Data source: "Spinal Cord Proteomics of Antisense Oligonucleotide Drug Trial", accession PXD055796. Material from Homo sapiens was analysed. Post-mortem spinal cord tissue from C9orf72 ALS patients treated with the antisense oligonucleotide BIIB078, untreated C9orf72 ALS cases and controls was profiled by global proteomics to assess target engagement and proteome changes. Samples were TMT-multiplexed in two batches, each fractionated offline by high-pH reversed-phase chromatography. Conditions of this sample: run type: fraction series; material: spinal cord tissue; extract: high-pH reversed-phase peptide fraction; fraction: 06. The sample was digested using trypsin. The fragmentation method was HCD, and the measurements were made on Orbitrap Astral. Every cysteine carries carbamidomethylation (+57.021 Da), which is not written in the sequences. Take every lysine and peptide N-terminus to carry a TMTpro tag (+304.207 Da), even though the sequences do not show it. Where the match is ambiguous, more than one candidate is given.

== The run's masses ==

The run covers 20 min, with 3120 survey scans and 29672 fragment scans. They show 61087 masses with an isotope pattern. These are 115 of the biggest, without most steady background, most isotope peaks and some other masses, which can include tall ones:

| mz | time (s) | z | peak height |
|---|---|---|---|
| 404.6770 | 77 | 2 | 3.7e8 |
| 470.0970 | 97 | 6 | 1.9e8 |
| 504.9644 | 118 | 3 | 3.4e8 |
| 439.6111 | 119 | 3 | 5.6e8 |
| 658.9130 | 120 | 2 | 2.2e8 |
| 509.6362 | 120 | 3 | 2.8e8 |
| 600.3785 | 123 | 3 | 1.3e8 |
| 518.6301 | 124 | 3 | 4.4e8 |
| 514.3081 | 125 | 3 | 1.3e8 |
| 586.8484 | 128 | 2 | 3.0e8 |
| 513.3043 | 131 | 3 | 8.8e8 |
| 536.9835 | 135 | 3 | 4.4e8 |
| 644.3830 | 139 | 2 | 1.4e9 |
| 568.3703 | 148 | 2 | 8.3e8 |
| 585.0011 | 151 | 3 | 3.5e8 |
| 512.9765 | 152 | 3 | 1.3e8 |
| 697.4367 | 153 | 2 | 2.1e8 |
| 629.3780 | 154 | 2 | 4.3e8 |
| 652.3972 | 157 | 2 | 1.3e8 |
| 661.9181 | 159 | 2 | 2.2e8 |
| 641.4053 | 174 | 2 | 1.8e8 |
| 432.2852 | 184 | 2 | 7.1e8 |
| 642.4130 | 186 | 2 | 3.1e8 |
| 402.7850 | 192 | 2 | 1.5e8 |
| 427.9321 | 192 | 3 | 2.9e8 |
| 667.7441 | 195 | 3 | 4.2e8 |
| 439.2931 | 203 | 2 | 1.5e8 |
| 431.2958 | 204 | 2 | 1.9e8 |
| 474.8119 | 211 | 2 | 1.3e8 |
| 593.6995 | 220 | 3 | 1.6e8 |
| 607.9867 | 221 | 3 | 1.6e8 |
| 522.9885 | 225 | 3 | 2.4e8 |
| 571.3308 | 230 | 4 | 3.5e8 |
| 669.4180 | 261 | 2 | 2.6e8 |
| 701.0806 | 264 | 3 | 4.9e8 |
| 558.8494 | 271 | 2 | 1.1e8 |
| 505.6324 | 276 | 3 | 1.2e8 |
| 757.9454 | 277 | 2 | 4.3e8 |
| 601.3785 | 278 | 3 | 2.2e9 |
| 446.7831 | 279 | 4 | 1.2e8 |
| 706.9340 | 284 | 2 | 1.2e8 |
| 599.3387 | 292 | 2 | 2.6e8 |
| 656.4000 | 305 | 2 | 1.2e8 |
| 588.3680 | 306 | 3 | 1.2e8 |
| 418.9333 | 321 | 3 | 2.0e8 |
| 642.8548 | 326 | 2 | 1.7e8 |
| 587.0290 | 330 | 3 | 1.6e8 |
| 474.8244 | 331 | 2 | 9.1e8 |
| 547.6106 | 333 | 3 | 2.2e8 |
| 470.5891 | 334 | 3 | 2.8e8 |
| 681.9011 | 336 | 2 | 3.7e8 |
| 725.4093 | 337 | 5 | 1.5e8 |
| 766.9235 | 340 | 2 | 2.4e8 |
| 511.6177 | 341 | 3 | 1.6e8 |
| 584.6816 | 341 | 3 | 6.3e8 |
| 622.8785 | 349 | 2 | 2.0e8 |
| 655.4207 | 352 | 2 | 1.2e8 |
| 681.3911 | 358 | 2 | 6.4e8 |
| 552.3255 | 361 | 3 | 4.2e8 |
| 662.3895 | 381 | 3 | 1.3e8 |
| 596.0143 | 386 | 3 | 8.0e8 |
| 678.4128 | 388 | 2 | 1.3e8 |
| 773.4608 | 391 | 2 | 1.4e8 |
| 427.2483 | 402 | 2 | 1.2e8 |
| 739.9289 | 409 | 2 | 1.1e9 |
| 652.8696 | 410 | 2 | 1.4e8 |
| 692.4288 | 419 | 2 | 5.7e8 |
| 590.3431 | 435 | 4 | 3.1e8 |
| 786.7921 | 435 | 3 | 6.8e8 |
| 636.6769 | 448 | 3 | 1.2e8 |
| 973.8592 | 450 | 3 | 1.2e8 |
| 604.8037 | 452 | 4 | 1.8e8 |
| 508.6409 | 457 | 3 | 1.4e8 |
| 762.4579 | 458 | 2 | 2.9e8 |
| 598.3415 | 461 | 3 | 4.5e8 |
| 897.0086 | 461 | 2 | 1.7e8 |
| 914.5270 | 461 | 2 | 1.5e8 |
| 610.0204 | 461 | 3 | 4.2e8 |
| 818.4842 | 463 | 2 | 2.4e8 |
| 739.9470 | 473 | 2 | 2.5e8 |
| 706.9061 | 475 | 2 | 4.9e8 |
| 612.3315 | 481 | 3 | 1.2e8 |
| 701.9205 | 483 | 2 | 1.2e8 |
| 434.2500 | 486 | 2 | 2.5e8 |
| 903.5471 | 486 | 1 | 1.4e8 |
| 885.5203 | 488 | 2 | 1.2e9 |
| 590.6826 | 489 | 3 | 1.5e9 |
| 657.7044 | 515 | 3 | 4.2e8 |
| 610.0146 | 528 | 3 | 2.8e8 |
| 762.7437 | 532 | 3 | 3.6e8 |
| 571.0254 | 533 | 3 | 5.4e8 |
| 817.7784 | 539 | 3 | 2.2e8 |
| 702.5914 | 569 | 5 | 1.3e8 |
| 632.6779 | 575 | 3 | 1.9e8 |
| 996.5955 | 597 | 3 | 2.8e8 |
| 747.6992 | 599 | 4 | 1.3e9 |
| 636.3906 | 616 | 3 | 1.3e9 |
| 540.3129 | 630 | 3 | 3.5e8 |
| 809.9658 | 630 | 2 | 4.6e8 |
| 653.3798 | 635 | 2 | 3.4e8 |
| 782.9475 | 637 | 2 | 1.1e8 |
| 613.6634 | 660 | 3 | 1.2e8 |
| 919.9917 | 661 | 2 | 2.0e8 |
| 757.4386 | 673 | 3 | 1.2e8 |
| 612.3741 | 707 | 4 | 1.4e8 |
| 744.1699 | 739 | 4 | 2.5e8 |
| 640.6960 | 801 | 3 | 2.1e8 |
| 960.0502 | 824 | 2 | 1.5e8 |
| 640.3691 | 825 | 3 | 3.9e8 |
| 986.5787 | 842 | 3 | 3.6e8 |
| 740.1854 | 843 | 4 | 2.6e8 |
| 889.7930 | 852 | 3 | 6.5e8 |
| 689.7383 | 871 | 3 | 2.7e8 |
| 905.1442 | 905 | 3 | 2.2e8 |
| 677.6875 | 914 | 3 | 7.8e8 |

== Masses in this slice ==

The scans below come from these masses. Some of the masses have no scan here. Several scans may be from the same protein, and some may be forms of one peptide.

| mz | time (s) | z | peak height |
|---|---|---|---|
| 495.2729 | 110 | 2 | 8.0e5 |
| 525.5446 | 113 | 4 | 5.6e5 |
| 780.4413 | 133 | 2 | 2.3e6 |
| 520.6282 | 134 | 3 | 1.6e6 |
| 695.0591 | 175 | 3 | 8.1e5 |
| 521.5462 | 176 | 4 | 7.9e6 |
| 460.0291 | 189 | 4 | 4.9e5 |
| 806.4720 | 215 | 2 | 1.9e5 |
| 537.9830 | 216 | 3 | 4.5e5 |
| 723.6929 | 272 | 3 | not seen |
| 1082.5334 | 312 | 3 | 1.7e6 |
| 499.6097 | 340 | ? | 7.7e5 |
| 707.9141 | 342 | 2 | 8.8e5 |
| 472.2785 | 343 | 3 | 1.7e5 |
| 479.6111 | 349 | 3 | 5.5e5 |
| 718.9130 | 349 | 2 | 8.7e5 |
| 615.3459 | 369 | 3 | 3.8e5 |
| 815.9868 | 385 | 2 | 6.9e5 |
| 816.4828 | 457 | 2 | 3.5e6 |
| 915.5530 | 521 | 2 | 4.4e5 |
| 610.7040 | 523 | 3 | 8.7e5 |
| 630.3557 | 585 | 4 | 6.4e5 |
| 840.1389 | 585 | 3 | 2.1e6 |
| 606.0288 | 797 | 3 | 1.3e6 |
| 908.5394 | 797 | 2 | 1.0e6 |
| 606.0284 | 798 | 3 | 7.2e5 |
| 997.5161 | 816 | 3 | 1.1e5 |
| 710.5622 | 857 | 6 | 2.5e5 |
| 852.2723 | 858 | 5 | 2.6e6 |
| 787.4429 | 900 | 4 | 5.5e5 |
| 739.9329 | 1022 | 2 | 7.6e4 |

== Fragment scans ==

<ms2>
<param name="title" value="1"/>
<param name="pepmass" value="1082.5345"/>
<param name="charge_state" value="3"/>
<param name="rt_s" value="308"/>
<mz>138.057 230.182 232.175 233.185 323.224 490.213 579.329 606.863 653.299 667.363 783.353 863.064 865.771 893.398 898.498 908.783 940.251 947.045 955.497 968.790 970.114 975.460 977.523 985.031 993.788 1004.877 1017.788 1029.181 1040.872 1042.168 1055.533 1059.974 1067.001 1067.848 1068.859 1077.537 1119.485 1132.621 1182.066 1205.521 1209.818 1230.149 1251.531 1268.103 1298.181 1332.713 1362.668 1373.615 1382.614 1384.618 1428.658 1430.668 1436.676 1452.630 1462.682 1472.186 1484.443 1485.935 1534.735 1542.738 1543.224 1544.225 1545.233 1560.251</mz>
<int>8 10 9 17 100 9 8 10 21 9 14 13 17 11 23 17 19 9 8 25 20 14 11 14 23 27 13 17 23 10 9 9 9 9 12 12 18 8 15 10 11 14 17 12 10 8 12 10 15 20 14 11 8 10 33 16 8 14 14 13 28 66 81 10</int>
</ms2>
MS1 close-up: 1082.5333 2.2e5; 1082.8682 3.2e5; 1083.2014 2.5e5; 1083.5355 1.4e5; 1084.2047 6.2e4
Assigned peaks: nothing assigned
Likeliest peptide: none found

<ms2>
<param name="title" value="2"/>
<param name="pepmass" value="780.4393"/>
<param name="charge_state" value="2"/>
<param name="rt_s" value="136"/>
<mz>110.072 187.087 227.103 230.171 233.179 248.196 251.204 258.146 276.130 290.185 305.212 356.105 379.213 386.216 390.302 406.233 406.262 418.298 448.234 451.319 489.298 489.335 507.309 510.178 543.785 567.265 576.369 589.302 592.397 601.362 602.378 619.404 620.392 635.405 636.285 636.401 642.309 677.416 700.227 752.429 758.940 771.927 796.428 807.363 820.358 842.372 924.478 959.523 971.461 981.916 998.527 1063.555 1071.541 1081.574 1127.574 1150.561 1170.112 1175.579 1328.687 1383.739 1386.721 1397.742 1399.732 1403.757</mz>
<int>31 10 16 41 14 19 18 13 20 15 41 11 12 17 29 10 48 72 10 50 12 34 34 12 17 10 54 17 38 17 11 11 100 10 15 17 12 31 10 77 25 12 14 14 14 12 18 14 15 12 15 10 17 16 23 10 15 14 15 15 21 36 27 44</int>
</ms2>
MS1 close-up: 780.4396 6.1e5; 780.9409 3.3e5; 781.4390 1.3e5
Assigned peaks: y1 451.319 | y3 636.401 | y4 796.428 | y7 1071.541 | b1 418.298 | b2 489.335 | b3 576.369 | b4 677.416 | b6 924.478 | a1 390.302 | p-17^2 771.927 | tag ion 305.212
Likeliest peptide: LASTSCGQK - 99%
Source protein: Transforming acidic coiled-coil-containing protein 1 (TACC1, O75410)

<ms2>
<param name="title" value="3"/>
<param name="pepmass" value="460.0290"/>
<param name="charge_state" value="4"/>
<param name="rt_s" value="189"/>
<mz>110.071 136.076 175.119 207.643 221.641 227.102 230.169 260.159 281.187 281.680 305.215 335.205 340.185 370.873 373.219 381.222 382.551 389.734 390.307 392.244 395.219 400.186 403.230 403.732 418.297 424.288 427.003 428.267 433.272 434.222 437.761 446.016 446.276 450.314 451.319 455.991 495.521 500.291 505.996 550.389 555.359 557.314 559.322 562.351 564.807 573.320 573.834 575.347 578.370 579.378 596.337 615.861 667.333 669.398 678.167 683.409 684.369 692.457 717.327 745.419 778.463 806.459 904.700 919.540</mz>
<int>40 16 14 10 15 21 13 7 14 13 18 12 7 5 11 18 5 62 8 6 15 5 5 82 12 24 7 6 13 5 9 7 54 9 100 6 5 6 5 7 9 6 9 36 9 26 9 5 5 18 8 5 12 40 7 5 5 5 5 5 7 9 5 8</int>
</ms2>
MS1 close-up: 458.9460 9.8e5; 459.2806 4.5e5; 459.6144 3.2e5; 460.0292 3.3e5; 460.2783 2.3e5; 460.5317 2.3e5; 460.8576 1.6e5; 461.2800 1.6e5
Assigned peaks: y1 451.319 | y2 579.378 | y3 692.457 | b1 418.297 | b2 555.359 | b3 669.398 | b3^2 335.205 | b4 806.459 | b4^2 403.732 | b5 919.540 | b7^2 573.320 | b7^3 382.551 | y2-17 562.351 | y2-17^2 281.680 | b4-17^2 395.219 | b6-17^2 500.291 | b7-17^2 564.807 | a1 390.307 | a4 778.463 | int(PE) 227.102 | int(LPE) 340.185 | imm H 110.071 | tag ion 305.215
Likeliest peptide: IHNHLPEIQK - 99%
Source protein: Mitochondrial inner membrane protein OXA1L (OXA1L, Q15070)

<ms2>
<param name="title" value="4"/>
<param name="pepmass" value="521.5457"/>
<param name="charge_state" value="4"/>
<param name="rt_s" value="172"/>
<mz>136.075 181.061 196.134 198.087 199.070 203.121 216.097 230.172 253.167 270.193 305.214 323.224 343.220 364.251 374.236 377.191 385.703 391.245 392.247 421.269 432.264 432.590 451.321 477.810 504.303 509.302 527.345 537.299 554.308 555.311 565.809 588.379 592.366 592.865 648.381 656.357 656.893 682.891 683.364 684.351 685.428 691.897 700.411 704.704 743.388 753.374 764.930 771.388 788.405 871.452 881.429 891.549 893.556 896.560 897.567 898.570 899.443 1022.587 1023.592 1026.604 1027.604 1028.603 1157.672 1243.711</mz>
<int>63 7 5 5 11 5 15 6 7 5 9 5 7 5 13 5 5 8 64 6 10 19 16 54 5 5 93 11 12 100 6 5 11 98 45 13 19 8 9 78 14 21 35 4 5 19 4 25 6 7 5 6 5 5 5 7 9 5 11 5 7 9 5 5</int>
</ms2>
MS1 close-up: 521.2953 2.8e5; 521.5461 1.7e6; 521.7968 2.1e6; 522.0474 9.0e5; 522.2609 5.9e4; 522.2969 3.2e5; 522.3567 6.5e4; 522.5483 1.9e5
Assigned peaks: y1 451.321 | y2 588.379 | y3 685.428 | y3^2 343.220 | y4^2 421.269 | y5^2 477.810 | y6^2 527.345 | y7^2 592.865 | y8^2 656.893 | y9^2 700.411 | y10^2 764.930 | b1 392.247 | b2 555.311 | b3 684.351 | b4 771.388 | b5 899.443 | y8-17^2 648.381 | y9-17^2 691.897 | b2-18 537.299 | b4-18 753.374 | b5-18 881.429 | a1 364.251 | a3 656.357 | a4 743.388 | a5 871.452 | int(SQ-18) 198.087 | int(SQ) 216.097 | int(IR) 270.193 | int(IRPH) 504.303 | imm Y 136.075 | tag ion 305.214
Likeliest peptide: SYESQMVIRPHK - 99%
Source protein: StAR-related lipid transfer protein 7, mitochondrial (STARD7, Q9NQZ5)

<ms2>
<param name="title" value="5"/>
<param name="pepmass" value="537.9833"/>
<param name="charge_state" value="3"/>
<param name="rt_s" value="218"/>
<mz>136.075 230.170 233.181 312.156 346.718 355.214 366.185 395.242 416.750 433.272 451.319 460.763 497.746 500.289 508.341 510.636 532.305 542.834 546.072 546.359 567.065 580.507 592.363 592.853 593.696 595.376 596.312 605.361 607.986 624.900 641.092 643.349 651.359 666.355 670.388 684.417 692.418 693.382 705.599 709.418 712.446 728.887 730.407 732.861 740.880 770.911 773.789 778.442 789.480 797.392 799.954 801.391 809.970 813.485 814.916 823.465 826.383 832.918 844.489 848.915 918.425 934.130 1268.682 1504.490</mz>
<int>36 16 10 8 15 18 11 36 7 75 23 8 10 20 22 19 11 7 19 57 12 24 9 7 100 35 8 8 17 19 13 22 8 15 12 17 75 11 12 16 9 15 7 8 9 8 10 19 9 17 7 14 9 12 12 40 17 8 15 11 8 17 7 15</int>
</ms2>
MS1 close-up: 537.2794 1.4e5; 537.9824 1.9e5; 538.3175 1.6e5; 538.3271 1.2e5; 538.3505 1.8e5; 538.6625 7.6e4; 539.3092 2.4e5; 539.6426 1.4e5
Assigned peaks: y1 451.319 | y2 508.341 | y3 595.376 | y4 692.418 | y4^2 346.718 | y5 789.480 | y5^2 395.242 | b1 433.272 | b2 546.359 | b3 709.418 | b4 823.465 | p-17^3 532.305 | imm Y 136.075
Likeliest peptide: QIYNPPSGK - 99%
Source protein: Apoptosis inhibitor 5 (API5, Q9BZZ5)

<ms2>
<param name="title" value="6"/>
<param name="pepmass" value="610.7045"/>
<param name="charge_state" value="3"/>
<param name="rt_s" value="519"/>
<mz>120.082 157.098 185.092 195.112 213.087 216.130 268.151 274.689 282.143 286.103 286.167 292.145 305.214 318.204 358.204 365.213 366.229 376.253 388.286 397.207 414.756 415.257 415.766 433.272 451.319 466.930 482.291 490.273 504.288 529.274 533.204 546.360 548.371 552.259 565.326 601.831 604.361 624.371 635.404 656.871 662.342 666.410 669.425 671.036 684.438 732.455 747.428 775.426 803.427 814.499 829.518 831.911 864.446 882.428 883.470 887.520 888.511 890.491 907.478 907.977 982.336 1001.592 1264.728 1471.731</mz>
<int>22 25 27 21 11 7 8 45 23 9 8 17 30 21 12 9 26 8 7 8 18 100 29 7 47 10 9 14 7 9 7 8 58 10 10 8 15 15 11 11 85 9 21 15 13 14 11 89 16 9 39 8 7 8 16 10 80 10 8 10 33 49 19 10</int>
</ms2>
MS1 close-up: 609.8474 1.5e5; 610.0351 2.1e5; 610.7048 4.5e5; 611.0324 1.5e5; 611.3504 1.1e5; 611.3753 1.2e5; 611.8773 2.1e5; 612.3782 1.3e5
Assigned peaks: y1 451.319 | y2 548.371 | y2^2 274.689 | y3 635.404 | y3^2 318.204 | y4 732.455 | y5^2 415.257 | b1 376.253 | b2 433.272 | b5 662.342 | b6 775.426 | b7 888.511 | b8 1001.592 | b11-18 1264.728 | a6 747.428 | int(PS-28) 157.098 | int(PS) 185.092 | int(PP) 195.112 | int(PPS) 282.143 | tag ion 305.214
Likeliest peptide: AGGGDLLLPPSPK - 99%
Source protein: Brefeldin A-inhibited guanine nucleotide-exchange protein 3 (ARFGEF3, Q5TH69)

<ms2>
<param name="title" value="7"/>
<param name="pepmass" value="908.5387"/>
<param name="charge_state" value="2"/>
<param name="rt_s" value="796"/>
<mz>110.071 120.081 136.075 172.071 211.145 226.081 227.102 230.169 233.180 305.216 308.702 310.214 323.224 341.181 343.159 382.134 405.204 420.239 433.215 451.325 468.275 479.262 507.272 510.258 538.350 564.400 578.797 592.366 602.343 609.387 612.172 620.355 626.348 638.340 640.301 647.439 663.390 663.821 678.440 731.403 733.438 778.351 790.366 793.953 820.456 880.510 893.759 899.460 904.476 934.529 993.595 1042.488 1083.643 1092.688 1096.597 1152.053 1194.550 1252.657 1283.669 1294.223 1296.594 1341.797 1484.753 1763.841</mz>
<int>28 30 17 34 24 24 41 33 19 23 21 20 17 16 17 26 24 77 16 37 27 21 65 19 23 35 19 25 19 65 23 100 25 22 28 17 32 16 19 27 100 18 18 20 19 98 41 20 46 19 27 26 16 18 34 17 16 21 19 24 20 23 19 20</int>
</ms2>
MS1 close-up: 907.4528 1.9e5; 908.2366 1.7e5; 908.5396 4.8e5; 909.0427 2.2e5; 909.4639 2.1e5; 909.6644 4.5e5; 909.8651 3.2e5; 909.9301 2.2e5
Assigned peaks: y1 451.325 | y2 538.350 | y3 609.387 | y7 1083.643 | b1 420.239 | b2 507.272 | b3 620.355 | b4 733.438 | b5 880.510 | b6 993.595 | b3-18 602.343 | a3 592.366 | imm F 120.081 | tag ion 305.216
Likeliest peptide: DSLIFLVDASK - 99%
Source protein: X-ray repair cross-complementing protein 6 (XRCC6, P12956)

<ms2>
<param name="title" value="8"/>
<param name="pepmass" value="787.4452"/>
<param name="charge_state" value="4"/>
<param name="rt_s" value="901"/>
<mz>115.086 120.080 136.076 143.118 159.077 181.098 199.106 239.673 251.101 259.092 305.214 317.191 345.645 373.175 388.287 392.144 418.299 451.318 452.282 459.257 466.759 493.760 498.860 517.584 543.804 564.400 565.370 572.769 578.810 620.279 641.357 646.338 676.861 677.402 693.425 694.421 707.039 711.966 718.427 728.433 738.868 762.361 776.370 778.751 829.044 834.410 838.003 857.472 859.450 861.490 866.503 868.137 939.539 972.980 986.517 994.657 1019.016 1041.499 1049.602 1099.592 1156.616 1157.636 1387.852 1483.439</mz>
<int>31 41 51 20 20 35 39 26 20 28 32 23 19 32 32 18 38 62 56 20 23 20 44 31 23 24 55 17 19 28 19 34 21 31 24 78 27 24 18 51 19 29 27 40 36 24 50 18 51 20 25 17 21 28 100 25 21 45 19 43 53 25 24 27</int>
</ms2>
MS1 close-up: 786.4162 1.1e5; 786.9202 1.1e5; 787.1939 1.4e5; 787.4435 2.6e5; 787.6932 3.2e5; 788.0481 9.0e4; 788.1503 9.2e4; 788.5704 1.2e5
Assigned peaks: y1 451.318 | y3^2 498.860 | y6 1387.852 | y6^2 694.421 | y9^2 838.003 | b1 452.282 | b2 565.370 | b3 728.433 | b4 857.472 | b5 986.517 | b6 1099.592 | b7 1156.616 | int(GLDS) 373.175 | int(FED) 392.144 | imm F 120.080 | imm Y 136.076 | tag ion 305.214
Likeliest peptide: FLYEELGLDSTSVFEDLKK picked at isotope +1 - 99%
Source protein: Prolyl endopeptidase-like (PREPL, Q4J6C6)

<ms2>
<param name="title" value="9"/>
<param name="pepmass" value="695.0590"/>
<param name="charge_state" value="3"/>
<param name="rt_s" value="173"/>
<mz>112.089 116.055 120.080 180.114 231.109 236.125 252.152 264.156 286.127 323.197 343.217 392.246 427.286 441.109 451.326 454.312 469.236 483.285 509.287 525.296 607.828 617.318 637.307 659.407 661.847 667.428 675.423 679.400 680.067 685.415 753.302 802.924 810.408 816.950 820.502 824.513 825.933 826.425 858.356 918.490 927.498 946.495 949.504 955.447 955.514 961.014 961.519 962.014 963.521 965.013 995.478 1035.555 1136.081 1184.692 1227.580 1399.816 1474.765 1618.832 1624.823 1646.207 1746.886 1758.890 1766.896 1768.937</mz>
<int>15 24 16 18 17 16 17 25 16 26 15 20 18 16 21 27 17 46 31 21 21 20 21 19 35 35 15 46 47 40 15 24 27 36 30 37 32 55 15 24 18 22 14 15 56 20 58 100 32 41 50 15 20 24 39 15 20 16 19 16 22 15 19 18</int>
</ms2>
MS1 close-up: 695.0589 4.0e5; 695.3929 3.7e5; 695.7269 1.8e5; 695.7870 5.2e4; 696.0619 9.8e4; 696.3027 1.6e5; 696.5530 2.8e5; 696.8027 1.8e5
Same neutral mass as scan 4, in a different charge state and at about the same time. Recurring here: scan 4's b1, y1 and y3^2.
Assigned peaks: y1 451.326 | y3^2 343.217 | y9 1399.816 | b1 392.246 | y4-17 824.513
Likeliest peptide: SYESQMVIRPHK - 90%
Source protein: StAR-related lipid transfer protein 7, mitochondrial (STARD7, Q9NQZ5)

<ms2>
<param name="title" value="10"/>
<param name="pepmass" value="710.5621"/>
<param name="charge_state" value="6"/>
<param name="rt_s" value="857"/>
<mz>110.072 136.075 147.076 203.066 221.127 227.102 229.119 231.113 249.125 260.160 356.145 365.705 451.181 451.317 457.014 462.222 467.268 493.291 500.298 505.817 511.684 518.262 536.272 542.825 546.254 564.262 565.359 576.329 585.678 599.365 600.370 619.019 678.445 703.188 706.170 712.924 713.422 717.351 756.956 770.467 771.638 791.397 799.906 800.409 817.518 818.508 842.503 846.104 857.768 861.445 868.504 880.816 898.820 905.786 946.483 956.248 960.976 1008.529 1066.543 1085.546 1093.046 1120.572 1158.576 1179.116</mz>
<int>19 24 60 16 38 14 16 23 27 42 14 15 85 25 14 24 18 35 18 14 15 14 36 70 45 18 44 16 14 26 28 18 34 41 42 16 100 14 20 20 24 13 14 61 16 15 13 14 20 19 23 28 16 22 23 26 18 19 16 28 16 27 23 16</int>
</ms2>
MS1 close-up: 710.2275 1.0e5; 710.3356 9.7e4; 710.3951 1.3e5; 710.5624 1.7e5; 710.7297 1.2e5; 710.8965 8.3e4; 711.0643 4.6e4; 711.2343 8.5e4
Assigned peaks: y1 451.317 | y2 565.359 | y3 678.445 | b6^2 493.291 | b7^2 542.825 | b8^2 599.365 | b10^2 713.422 | b13-18^2 868.504 | imm H 110.072 | imm Y 136.075
Likeliest peptide: IYPHGLVLLDLQSYDGDAQGKEEIDSILNK picked at isotope +2 - 60%; something else - 40%
Source protein: Spermine synthase (SMS, P52788), if the peptide is right

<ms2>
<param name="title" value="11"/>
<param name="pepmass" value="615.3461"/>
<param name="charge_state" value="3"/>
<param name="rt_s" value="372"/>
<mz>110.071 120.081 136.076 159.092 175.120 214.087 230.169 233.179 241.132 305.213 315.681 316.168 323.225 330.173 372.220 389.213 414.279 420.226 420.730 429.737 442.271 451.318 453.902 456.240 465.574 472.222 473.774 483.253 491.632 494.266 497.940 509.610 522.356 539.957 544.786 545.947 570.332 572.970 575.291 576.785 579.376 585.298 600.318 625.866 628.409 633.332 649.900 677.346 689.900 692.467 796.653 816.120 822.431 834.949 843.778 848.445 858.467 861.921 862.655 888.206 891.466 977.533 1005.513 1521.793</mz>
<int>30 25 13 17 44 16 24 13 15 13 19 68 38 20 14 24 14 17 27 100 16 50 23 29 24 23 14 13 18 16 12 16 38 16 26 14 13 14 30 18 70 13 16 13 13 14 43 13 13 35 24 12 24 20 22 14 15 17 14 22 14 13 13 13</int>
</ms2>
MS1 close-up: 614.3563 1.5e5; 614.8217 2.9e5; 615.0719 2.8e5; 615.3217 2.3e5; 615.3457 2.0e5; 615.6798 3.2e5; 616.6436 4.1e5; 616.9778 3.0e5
Assigned peaks: y1 451.318 | y2 522.356 | y3 579.376 | y4 692.467 | b1 442.271 | b3^2 315.681 | b4^2 372.220 | b5 858.467 | b5^2 429.737 | b6 1005.513 | b7^2 576.785 | b8^2 633.332 | b5-18^2 420.730 | b6-18^2 494.266 | a1 414.279 | a6 977.533 | imm H 110.071 | imm F 120.081 | tag ion 305.213
Likeliest peptide: HSTLDFM[Oxidation]LGAK - 99%
Source protein: Spermine synthase (SMS, P52788)

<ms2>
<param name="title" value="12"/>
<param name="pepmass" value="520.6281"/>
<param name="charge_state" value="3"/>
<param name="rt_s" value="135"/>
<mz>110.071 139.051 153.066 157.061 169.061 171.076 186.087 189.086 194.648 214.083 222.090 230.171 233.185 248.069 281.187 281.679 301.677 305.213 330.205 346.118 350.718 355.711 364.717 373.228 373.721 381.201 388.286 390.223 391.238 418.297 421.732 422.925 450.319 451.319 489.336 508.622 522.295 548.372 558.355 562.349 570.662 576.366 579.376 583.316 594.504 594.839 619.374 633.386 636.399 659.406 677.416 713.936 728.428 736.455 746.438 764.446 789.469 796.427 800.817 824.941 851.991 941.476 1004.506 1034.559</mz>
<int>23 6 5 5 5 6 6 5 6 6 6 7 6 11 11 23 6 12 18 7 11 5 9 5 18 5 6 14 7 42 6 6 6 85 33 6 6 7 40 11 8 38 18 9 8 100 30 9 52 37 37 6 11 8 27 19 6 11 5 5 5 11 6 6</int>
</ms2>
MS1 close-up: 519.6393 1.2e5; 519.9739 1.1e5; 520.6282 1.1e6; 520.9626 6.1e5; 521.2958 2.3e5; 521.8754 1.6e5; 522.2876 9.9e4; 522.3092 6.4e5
Same neutral mass as scan 2, at another charge and at about the same time. The peaks in common include scan 2's b1, b2, b3, b4, y1, y3 and y4.
Assigned peaks: y1 451.319 | y2 579.376 | y3 636.399 | y4 796.427 | b1 418.297 | b2 489.336 | b3 576.366 | b4 677.416 | b5 764.446 | y2-17 562.349 | y2-17^2 281.679 | y3-17 619.374 | b3-18 558.355 | b4-18 659.406 | b5-18 746.438 | a3 548.372 | a5 736.455 | int(ST-18) 171.076 | int(GQ) 186.087 | int(ST) 189.086 | int(SC) 248.069 | int(CGQ) 346.118 | tag ion 305.213
Likeliest peptide: LASTSCGQK - 99%
Source protein: Transforming acidic coiled-coil-containing protein 1 (TACC1, O75410)

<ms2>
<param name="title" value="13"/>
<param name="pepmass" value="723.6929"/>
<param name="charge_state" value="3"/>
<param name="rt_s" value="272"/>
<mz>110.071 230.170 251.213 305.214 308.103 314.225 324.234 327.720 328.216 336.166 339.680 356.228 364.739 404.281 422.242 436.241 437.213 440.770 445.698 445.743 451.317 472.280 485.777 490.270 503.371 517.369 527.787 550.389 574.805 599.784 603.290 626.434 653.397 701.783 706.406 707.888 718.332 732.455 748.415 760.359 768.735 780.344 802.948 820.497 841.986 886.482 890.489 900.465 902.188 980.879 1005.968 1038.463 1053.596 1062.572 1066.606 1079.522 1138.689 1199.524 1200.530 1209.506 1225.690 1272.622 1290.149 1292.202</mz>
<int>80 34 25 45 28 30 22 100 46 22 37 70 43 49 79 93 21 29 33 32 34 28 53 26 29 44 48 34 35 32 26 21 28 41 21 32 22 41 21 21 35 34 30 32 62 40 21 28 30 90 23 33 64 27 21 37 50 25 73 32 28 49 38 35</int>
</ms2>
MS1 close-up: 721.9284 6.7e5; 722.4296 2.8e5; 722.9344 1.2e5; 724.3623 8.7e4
Assigned peaks: y6 780.344 | y10 1199.524 | b1 404.281 | b2 517.369 | b3^2 327.720 | b4^2 356.228 | b5^2 436.241 | b6^2 485.777 | y5-17 603.290 | y7-18^2 445.698 | a3 626.434 | imm H 110.071 | tag ion 305.214
Likeliest peptide: VLHGCVYGAQCFSNPR - 90%
Source protein: Ral GTPase-activating protein subunit alpha-1 (RALGAPA1, Q6GYQ0)

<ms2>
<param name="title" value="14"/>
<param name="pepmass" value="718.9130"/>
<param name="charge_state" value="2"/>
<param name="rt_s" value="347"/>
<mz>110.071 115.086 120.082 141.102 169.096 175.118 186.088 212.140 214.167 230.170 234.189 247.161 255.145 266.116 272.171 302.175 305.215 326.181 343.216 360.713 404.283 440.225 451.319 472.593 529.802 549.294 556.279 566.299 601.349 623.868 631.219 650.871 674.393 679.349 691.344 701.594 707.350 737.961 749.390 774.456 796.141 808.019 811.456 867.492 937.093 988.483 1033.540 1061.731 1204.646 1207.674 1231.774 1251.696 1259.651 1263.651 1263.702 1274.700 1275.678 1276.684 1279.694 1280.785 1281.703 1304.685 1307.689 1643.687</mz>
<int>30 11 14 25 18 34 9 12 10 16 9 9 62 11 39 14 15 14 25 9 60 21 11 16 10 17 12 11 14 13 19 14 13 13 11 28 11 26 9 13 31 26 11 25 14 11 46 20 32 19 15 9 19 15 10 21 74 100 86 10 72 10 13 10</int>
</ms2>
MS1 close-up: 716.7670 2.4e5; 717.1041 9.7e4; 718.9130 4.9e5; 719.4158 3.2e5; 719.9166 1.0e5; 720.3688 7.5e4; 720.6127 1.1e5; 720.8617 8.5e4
Assigned peaks: y1 175.118 | y2 272.171 | y10 1033.540 | b1 404.283 | b6 867.492 | y2-17 255.145 | y3-17 326.181 | y4-17 440.225 | imm F 120.082 | tag ion 305.215
Likeliest peptide: VASSAFLNAPR - 90%
Source protein: Ral GTPase-activating protein subunit alpha-1 (RALGAPA1, Q6GYQ0)

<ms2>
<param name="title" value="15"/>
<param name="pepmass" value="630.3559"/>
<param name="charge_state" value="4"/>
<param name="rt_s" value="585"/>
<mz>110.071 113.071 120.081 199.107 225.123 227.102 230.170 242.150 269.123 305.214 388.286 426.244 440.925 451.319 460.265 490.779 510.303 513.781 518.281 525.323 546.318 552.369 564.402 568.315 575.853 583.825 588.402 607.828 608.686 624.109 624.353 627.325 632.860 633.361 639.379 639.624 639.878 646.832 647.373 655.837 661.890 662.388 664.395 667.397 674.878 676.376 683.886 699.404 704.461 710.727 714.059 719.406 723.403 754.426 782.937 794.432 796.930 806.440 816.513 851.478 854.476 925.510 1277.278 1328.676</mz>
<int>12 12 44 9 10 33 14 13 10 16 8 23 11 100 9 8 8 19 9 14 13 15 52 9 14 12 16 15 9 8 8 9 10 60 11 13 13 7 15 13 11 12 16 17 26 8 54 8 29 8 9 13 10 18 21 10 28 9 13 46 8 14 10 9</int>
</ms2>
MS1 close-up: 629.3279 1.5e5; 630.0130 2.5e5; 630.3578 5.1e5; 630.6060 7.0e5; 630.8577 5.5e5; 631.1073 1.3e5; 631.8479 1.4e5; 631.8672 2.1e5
Assigned peaks: y1 451.319 | y2 552.369 | y3 667.397 | y4 754.426 | y5 851.478 | y5^2 426.244 | y14^2 854.476 | b3 664.395 | b5 925.510 | b6^2 513.781 | b10 1328.676 | b2-17 546.318 | b3-17 647.373 | b4-17 794.432 | b9-18^2 627.325 | b10-18^2 655.837 | imm F 120.081 | tag ion 305.214
Likeliest peptide: TR[Deamidated]TFNTSTGGLLLPSDTK - 90%
Source protein: X-ray repair cross-complementing protein 6 (XRCC6, P12956)

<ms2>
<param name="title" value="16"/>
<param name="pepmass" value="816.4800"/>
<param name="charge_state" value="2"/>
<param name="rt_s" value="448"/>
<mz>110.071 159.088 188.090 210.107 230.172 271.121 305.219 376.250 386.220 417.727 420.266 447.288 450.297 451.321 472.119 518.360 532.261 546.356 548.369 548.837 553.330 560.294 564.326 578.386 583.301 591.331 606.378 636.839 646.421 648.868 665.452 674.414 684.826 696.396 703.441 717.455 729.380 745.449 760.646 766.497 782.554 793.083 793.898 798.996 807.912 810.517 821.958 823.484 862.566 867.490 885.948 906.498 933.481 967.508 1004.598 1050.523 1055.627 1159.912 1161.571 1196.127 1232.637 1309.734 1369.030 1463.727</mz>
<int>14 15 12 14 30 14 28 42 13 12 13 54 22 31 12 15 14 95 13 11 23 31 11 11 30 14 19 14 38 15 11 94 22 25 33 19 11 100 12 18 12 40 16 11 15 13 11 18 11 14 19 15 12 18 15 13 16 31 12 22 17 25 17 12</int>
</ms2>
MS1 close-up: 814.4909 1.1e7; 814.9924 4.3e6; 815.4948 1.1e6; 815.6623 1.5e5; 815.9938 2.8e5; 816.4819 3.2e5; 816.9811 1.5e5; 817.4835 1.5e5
Assigned peaks: y1 451.321 | y3 665.452 | y4 766.497 | y7^2 564.326 | b3 606.378 | b6 967.508 | a3 578.386
Likeliest peptide: SLTMETLTK - 65%; something else - 35%
Source protein: Ral GTPase-activating protein subunit alpha-1 (RALGAPA1, Q6GYQ0), if the peptide is right

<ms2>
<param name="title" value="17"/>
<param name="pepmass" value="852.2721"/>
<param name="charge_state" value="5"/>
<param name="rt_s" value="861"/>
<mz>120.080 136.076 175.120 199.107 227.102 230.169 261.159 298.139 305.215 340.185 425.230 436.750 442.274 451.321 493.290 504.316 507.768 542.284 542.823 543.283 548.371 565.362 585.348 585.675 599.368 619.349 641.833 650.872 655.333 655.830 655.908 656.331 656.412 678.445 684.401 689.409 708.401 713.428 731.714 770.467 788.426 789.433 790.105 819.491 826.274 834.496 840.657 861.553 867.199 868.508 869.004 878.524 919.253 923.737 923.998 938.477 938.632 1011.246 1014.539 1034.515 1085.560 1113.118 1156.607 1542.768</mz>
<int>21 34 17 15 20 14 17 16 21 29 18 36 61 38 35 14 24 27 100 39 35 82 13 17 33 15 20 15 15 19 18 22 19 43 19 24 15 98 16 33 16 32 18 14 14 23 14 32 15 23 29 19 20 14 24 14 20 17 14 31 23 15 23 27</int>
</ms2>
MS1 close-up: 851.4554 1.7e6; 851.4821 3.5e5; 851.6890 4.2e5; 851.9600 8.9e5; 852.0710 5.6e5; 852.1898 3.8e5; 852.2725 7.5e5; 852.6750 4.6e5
Assigned peaks: y1 451.321 | y2 565.362 | y3 678.445 | y15^2 1113.118 | b5^2 436.750 | b6^2 493.290 | b7^2 542.823 | b8^2 599.368 | b9^2 655.908 | b10^2 713.428 | b13-18^2 868.508 | b13-17^2 869.004 | imm Y 136.076 | tag ion 305.215 | b9^2 isotope 656.412
Likeliest peptide: IYPHGLVLLDLQSYDGDAQGKEEIDSILNK picked at isotope +1 - 90%
Source protein: Spermine synthase (SMS, P52788)

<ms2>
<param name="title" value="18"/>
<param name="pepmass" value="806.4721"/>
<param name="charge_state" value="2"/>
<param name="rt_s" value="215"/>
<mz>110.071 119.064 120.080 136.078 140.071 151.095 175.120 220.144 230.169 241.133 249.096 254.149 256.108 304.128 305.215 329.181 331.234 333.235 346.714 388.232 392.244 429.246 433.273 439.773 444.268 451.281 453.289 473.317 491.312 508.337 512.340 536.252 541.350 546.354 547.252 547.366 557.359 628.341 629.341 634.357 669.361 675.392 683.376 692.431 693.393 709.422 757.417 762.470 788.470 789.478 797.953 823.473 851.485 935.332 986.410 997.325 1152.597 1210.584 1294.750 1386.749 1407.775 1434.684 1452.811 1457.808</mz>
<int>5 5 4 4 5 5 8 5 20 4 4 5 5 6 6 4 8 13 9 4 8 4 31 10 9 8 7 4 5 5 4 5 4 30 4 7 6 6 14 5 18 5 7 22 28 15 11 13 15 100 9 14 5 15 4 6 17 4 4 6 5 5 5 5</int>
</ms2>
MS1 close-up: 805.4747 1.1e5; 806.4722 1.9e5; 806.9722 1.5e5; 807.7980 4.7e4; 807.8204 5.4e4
The same neutral mass as scan 5, in a different charge state and at about the same time. The peaks in common include that scan's b1, b2, b3, b4, y2, y4, y4^2 and y5.
Assigned peaks: y2 508.337 | y4 692.431 | y4^2 346.714 | y5 789.478 | b1 433.273 | b2 546.354 | b3 709.422 | b4 823.473 | y2-17 491.312 | y4-17 675.392 | p-17^2 797.953 | imm Y 136.078 | tag ion 305.215
Likeliest peptide: QIYNPPSGK - 98%
Source protein: Apoptosis inhibitor 5 (API5, Q9BZZ5)

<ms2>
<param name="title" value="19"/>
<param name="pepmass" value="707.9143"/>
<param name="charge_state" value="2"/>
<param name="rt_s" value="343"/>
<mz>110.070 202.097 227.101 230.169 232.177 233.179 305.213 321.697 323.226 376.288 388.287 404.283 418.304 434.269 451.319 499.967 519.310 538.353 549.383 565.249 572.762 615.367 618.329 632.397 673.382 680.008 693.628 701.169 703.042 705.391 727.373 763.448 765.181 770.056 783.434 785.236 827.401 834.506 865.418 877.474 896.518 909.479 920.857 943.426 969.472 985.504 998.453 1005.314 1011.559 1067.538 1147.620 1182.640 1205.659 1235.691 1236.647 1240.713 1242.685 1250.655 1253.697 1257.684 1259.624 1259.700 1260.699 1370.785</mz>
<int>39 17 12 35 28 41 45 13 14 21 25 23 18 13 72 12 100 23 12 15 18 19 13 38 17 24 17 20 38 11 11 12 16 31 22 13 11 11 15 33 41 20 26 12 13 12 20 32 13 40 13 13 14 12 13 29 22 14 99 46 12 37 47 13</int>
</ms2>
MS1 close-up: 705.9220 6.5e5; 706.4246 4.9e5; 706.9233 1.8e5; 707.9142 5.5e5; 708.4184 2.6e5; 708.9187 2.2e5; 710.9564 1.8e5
Assigned peaks: y1 451.319 | y2 538.353 | y4 783.434 | y5 896.518 | y6 1011.559 | b1 404.283 | b2 519.310 | b3 632.397 | b5 877.474 | a1 376.288 | tag ion 305.213
Likeliest peptide: VDLMNSK - 99%
Source protein: Gamma-butyrobetaine dioxygenase (BBOX1, O75936)

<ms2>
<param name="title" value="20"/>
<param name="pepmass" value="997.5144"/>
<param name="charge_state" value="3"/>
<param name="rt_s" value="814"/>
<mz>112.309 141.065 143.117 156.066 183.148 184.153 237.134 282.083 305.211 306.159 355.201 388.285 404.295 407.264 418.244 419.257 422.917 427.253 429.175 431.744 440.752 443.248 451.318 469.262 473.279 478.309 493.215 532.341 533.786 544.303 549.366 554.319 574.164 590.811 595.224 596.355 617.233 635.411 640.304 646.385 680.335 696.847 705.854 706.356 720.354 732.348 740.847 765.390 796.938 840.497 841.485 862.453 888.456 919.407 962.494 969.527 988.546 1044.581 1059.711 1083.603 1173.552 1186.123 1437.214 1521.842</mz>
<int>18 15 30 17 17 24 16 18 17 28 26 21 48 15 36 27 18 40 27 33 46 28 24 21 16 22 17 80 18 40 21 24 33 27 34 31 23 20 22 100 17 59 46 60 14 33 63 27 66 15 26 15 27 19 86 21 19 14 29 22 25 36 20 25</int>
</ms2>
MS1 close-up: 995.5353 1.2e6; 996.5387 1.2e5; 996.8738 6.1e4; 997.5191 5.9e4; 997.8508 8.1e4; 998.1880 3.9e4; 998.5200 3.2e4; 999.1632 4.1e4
Assigned peaks: y1 451.318 | y6 1044.581 | b1 419.257 | b2 532.341 | b3 646.385 | b5^2 440.752 | b6^2 533.786 | b7^2 590.811 | b9^2 705.854 | y5-18 969.527 | b5-18^2 431.744 | b9-18^2 696.847 | tag ion 305.211 | b9^2 isotope 706.356
Likeliest peptide: NLNPHWNETFLFEGFPYEK - 70%; something else - 30%
Source protein: Synaptotagmin-7 (SYT7, O43581), if the peptide is right

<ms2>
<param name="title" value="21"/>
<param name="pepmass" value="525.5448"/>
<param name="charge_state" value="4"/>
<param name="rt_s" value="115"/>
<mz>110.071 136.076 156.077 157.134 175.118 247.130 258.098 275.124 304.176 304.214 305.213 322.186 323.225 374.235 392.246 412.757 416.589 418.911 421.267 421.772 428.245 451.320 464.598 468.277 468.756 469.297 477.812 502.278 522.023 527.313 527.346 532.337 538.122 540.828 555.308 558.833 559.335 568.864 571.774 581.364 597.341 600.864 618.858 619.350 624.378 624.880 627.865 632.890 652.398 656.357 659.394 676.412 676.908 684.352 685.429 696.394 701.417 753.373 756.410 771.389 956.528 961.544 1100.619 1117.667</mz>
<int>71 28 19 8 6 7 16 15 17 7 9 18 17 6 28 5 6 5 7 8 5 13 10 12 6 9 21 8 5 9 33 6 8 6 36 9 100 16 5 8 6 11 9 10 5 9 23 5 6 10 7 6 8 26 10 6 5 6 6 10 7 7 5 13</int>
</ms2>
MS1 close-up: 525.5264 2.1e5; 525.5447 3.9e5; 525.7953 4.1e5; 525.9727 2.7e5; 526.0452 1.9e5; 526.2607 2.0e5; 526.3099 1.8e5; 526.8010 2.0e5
Relative to scan 4, the neutral mass is about 16.00 Da heavier. Recurring here: that scan's b2, b3, b4, y1, y3, y4^2, y5^2 and y6^2. Moved by the same mass, divided by the ion's charge: scan 4's y7^2 to 600.864.
Assigned peaks: y1 451.320 | y3 685.429 | y4^2 421.267 | y5^2 477.812 | y6^2 527.346 | y7^2 600.864 | b1 392.246 | b2 555.308 | b3 684.352 | b4 771.389 | y4-17^2 412.757 | y5-17^2 469.297 | y7-64^2 568.864 | b4-18 753.373 | a2 527.313 | a3 656.357 | imm H 110.071 | imm Y 136.076 | tag ion 305.213
Likeliest peptide: SYESQM[Oxidation]VIRPHK - 99%
Source protein: StAR-related lipid transfer protein 7, mitochondrial (STARD7, Q9NQZ5)

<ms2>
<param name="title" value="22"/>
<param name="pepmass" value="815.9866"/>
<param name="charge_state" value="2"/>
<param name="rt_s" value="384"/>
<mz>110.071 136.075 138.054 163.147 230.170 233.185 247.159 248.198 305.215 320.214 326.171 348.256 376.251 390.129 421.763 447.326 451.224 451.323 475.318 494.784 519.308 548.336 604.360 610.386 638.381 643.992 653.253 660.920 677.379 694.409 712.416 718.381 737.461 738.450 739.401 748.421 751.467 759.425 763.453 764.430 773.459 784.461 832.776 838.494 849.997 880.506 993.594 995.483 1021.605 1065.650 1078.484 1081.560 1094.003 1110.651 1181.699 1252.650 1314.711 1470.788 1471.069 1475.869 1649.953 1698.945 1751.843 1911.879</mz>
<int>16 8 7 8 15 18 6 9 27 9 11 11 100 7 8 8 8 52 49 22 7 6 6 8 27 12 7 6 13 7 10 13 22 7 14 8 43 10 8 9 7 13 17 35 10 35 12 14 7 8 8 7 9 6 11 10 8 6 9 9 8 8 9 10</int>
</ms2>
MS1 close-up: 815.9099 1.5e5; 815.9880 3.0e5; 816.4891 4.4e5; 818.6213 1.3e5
Assigned peaks: y1 451.323 | y3 694.409 | y5 880.506 | y6 993.594 | b1 376.251 | b2 475.318 | b3 638.381 | b4 751.467 | b5 838.494 | y2-18 548.336 | y3-17 677.379 | a1 348.256 | a2 447.326 | a3 610.386 | imm Y 136.075 | tag ion 305.215
Likeliest peptide: AVYISVQDK - 99%
Source protein: Protein PBDC1 (PBDC1, Q9BVG4)

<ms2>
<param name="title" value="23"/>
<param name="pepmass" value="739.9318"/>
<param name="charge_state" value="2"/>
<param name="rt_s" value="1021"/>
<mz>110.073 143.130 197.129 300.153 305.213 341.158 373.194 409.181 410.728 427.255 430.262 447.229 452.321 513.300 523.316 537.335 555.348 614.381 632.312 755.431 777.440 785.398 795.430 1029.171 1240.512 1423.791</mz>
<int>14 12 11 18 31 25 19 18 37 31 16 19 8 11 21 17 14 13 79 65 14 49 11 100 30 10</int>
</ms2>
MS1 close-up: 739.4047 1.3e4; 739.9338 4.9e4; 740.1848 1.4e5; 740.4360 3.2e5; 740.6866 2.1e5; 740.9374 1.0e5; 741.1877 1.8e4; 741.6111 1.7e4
Assigned peaks: nothing assigned
Likeliest peptide: unknown

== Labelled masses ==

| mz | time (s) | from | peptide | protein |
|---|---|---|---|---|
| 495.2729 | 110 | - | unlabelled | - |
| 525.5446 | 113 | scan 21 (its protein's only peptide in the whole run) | SYESQM[Oxidation]VIRPHK | STARD7 (rests on one peptide) |
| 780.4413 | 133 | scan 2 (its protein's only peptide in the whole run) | LASTSCGQK | TACC1 (rests on one peptide) |
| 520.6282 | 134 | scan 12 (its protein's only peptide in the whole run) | LASTSCGQK | TACC1 (rests on one peptide) |
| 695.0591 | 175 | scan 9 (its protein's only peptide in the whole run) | SYESQMVIRPHK | STARD7 (rests on one peptide) |
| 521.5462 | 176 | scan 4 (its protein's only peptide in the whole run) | SYESQMVIRPHK | STARD7 (rests on one peptide) |
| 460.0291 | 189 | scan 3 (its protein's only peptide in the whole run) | IHNHLPEIQK | OXA1L (rests on one peptide) |
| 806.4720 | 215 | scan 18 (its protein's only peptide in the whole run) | QIYNPPSGK | API5 (rests on one peptide) |
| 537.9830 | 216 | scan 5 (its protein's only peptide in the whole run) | QIYNPPSGK | API5 (rests on one peptide) |
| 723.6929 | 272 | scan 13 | VLHGCVYGAQCFSNPR | RALGAPA1 |
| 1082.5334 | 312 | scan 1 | unlabelled | - |
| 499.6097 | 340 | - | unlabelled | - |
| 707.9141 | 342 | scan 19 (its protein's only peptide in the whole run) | VDLMNSK | BBOX1 (rests on one peptide) |
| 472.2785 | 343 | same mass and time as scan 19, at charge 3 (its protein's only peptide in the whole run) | VDLMNSK | BBOX1 (rests on one peptide) |
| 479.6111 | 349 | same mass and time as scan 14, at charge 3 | VASSAFLNAPR | RALGAPA1 |
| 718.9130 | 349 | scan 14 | VASSAFLNAPR | RALGAPA1 |
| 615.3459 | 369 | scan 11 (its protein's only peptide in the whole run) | HSTLDFM[Oxidation]LGAK | SMS (rests on one peptide) |
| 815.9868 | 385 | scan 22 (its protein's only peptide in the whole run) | AVYISVQDK | PBDC1 (rests on one peptide) |
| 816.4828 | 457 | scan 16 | SLTMETLTK (uncertain) | RALGAPA1, if the peptide is right |
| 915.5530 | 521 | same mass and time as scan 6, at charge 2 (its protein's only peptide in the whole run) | AGGGDLLLPPSPK | ARFGEF3 (rests on one peptide) |
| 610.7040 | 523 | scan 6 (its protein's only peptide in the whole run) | AGGGDLLLPPSPK | ARFGEF3 (rests on one peptide) |
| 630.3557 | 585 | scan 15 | TR[Deamidated]TFNTSTGGLLLPSDTK | XRCC6 |
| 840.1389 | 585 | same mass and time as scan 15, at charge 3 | TR[Deamidated]TFNTSTGGLLLPSDTK | XRCC6 |
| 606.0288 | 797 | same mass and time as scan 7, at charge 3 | DSLIFLVDASK | XRCC6 |
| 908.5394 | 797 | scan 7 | DSLIFLVDASK | XRCC6 |
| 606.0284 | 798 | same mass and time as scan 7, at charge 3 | DSLIFLVDASK | XRCC6 |
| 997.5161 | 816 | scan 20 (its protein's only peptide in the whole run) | NLNPHWNETFLFEGFPYEK (uncertain) | SYT7, if the peptide is right (rests on one peptide) |
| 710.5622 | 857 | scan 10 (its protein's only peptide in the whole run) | IYPHGLVLLDLQSYDGDAQGKEEIDSILNK picked at isotope +2 (uncertain) | SMS, if the peptide is right (rests on one peptide) |
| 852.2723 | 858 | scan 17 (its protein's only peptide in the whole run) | IYPHGLVLLDLQSYDGDAQGKEEIDSILNK picked at isotope +1 | SMS (rests on one peptide) |
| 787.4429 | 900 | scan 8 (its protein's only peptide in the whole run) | FLYEELGLDSTSVFEDLKK picked at isotope +1 | PREPL (rests on one peptide) |
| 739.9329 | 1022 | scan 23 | unlabelled | - |

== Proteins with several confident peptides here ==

- Scans 7 and 15: 2 peptides of X-ray repair cross-complementing protein 6 (XRCC6, P12956). These scans cover residues 36-46 and 300-317 of its 609 residues.
- Scans 11 and 17: 2 peptides of Spermine synthase (SMS, P52788). These scans cover residues 6-16 and 63-92 of its 366 residues. Scan 10 may belong here too.
- Scans 13 and 14: 2 peptides of Ral GTPase-activating protein subunit alpha-1 (RALGAPA1, Q6GYQ0). These scans cover residues 1221-1231 and 1432-1447 of its 2036 residues. Scan 16 may belong here too.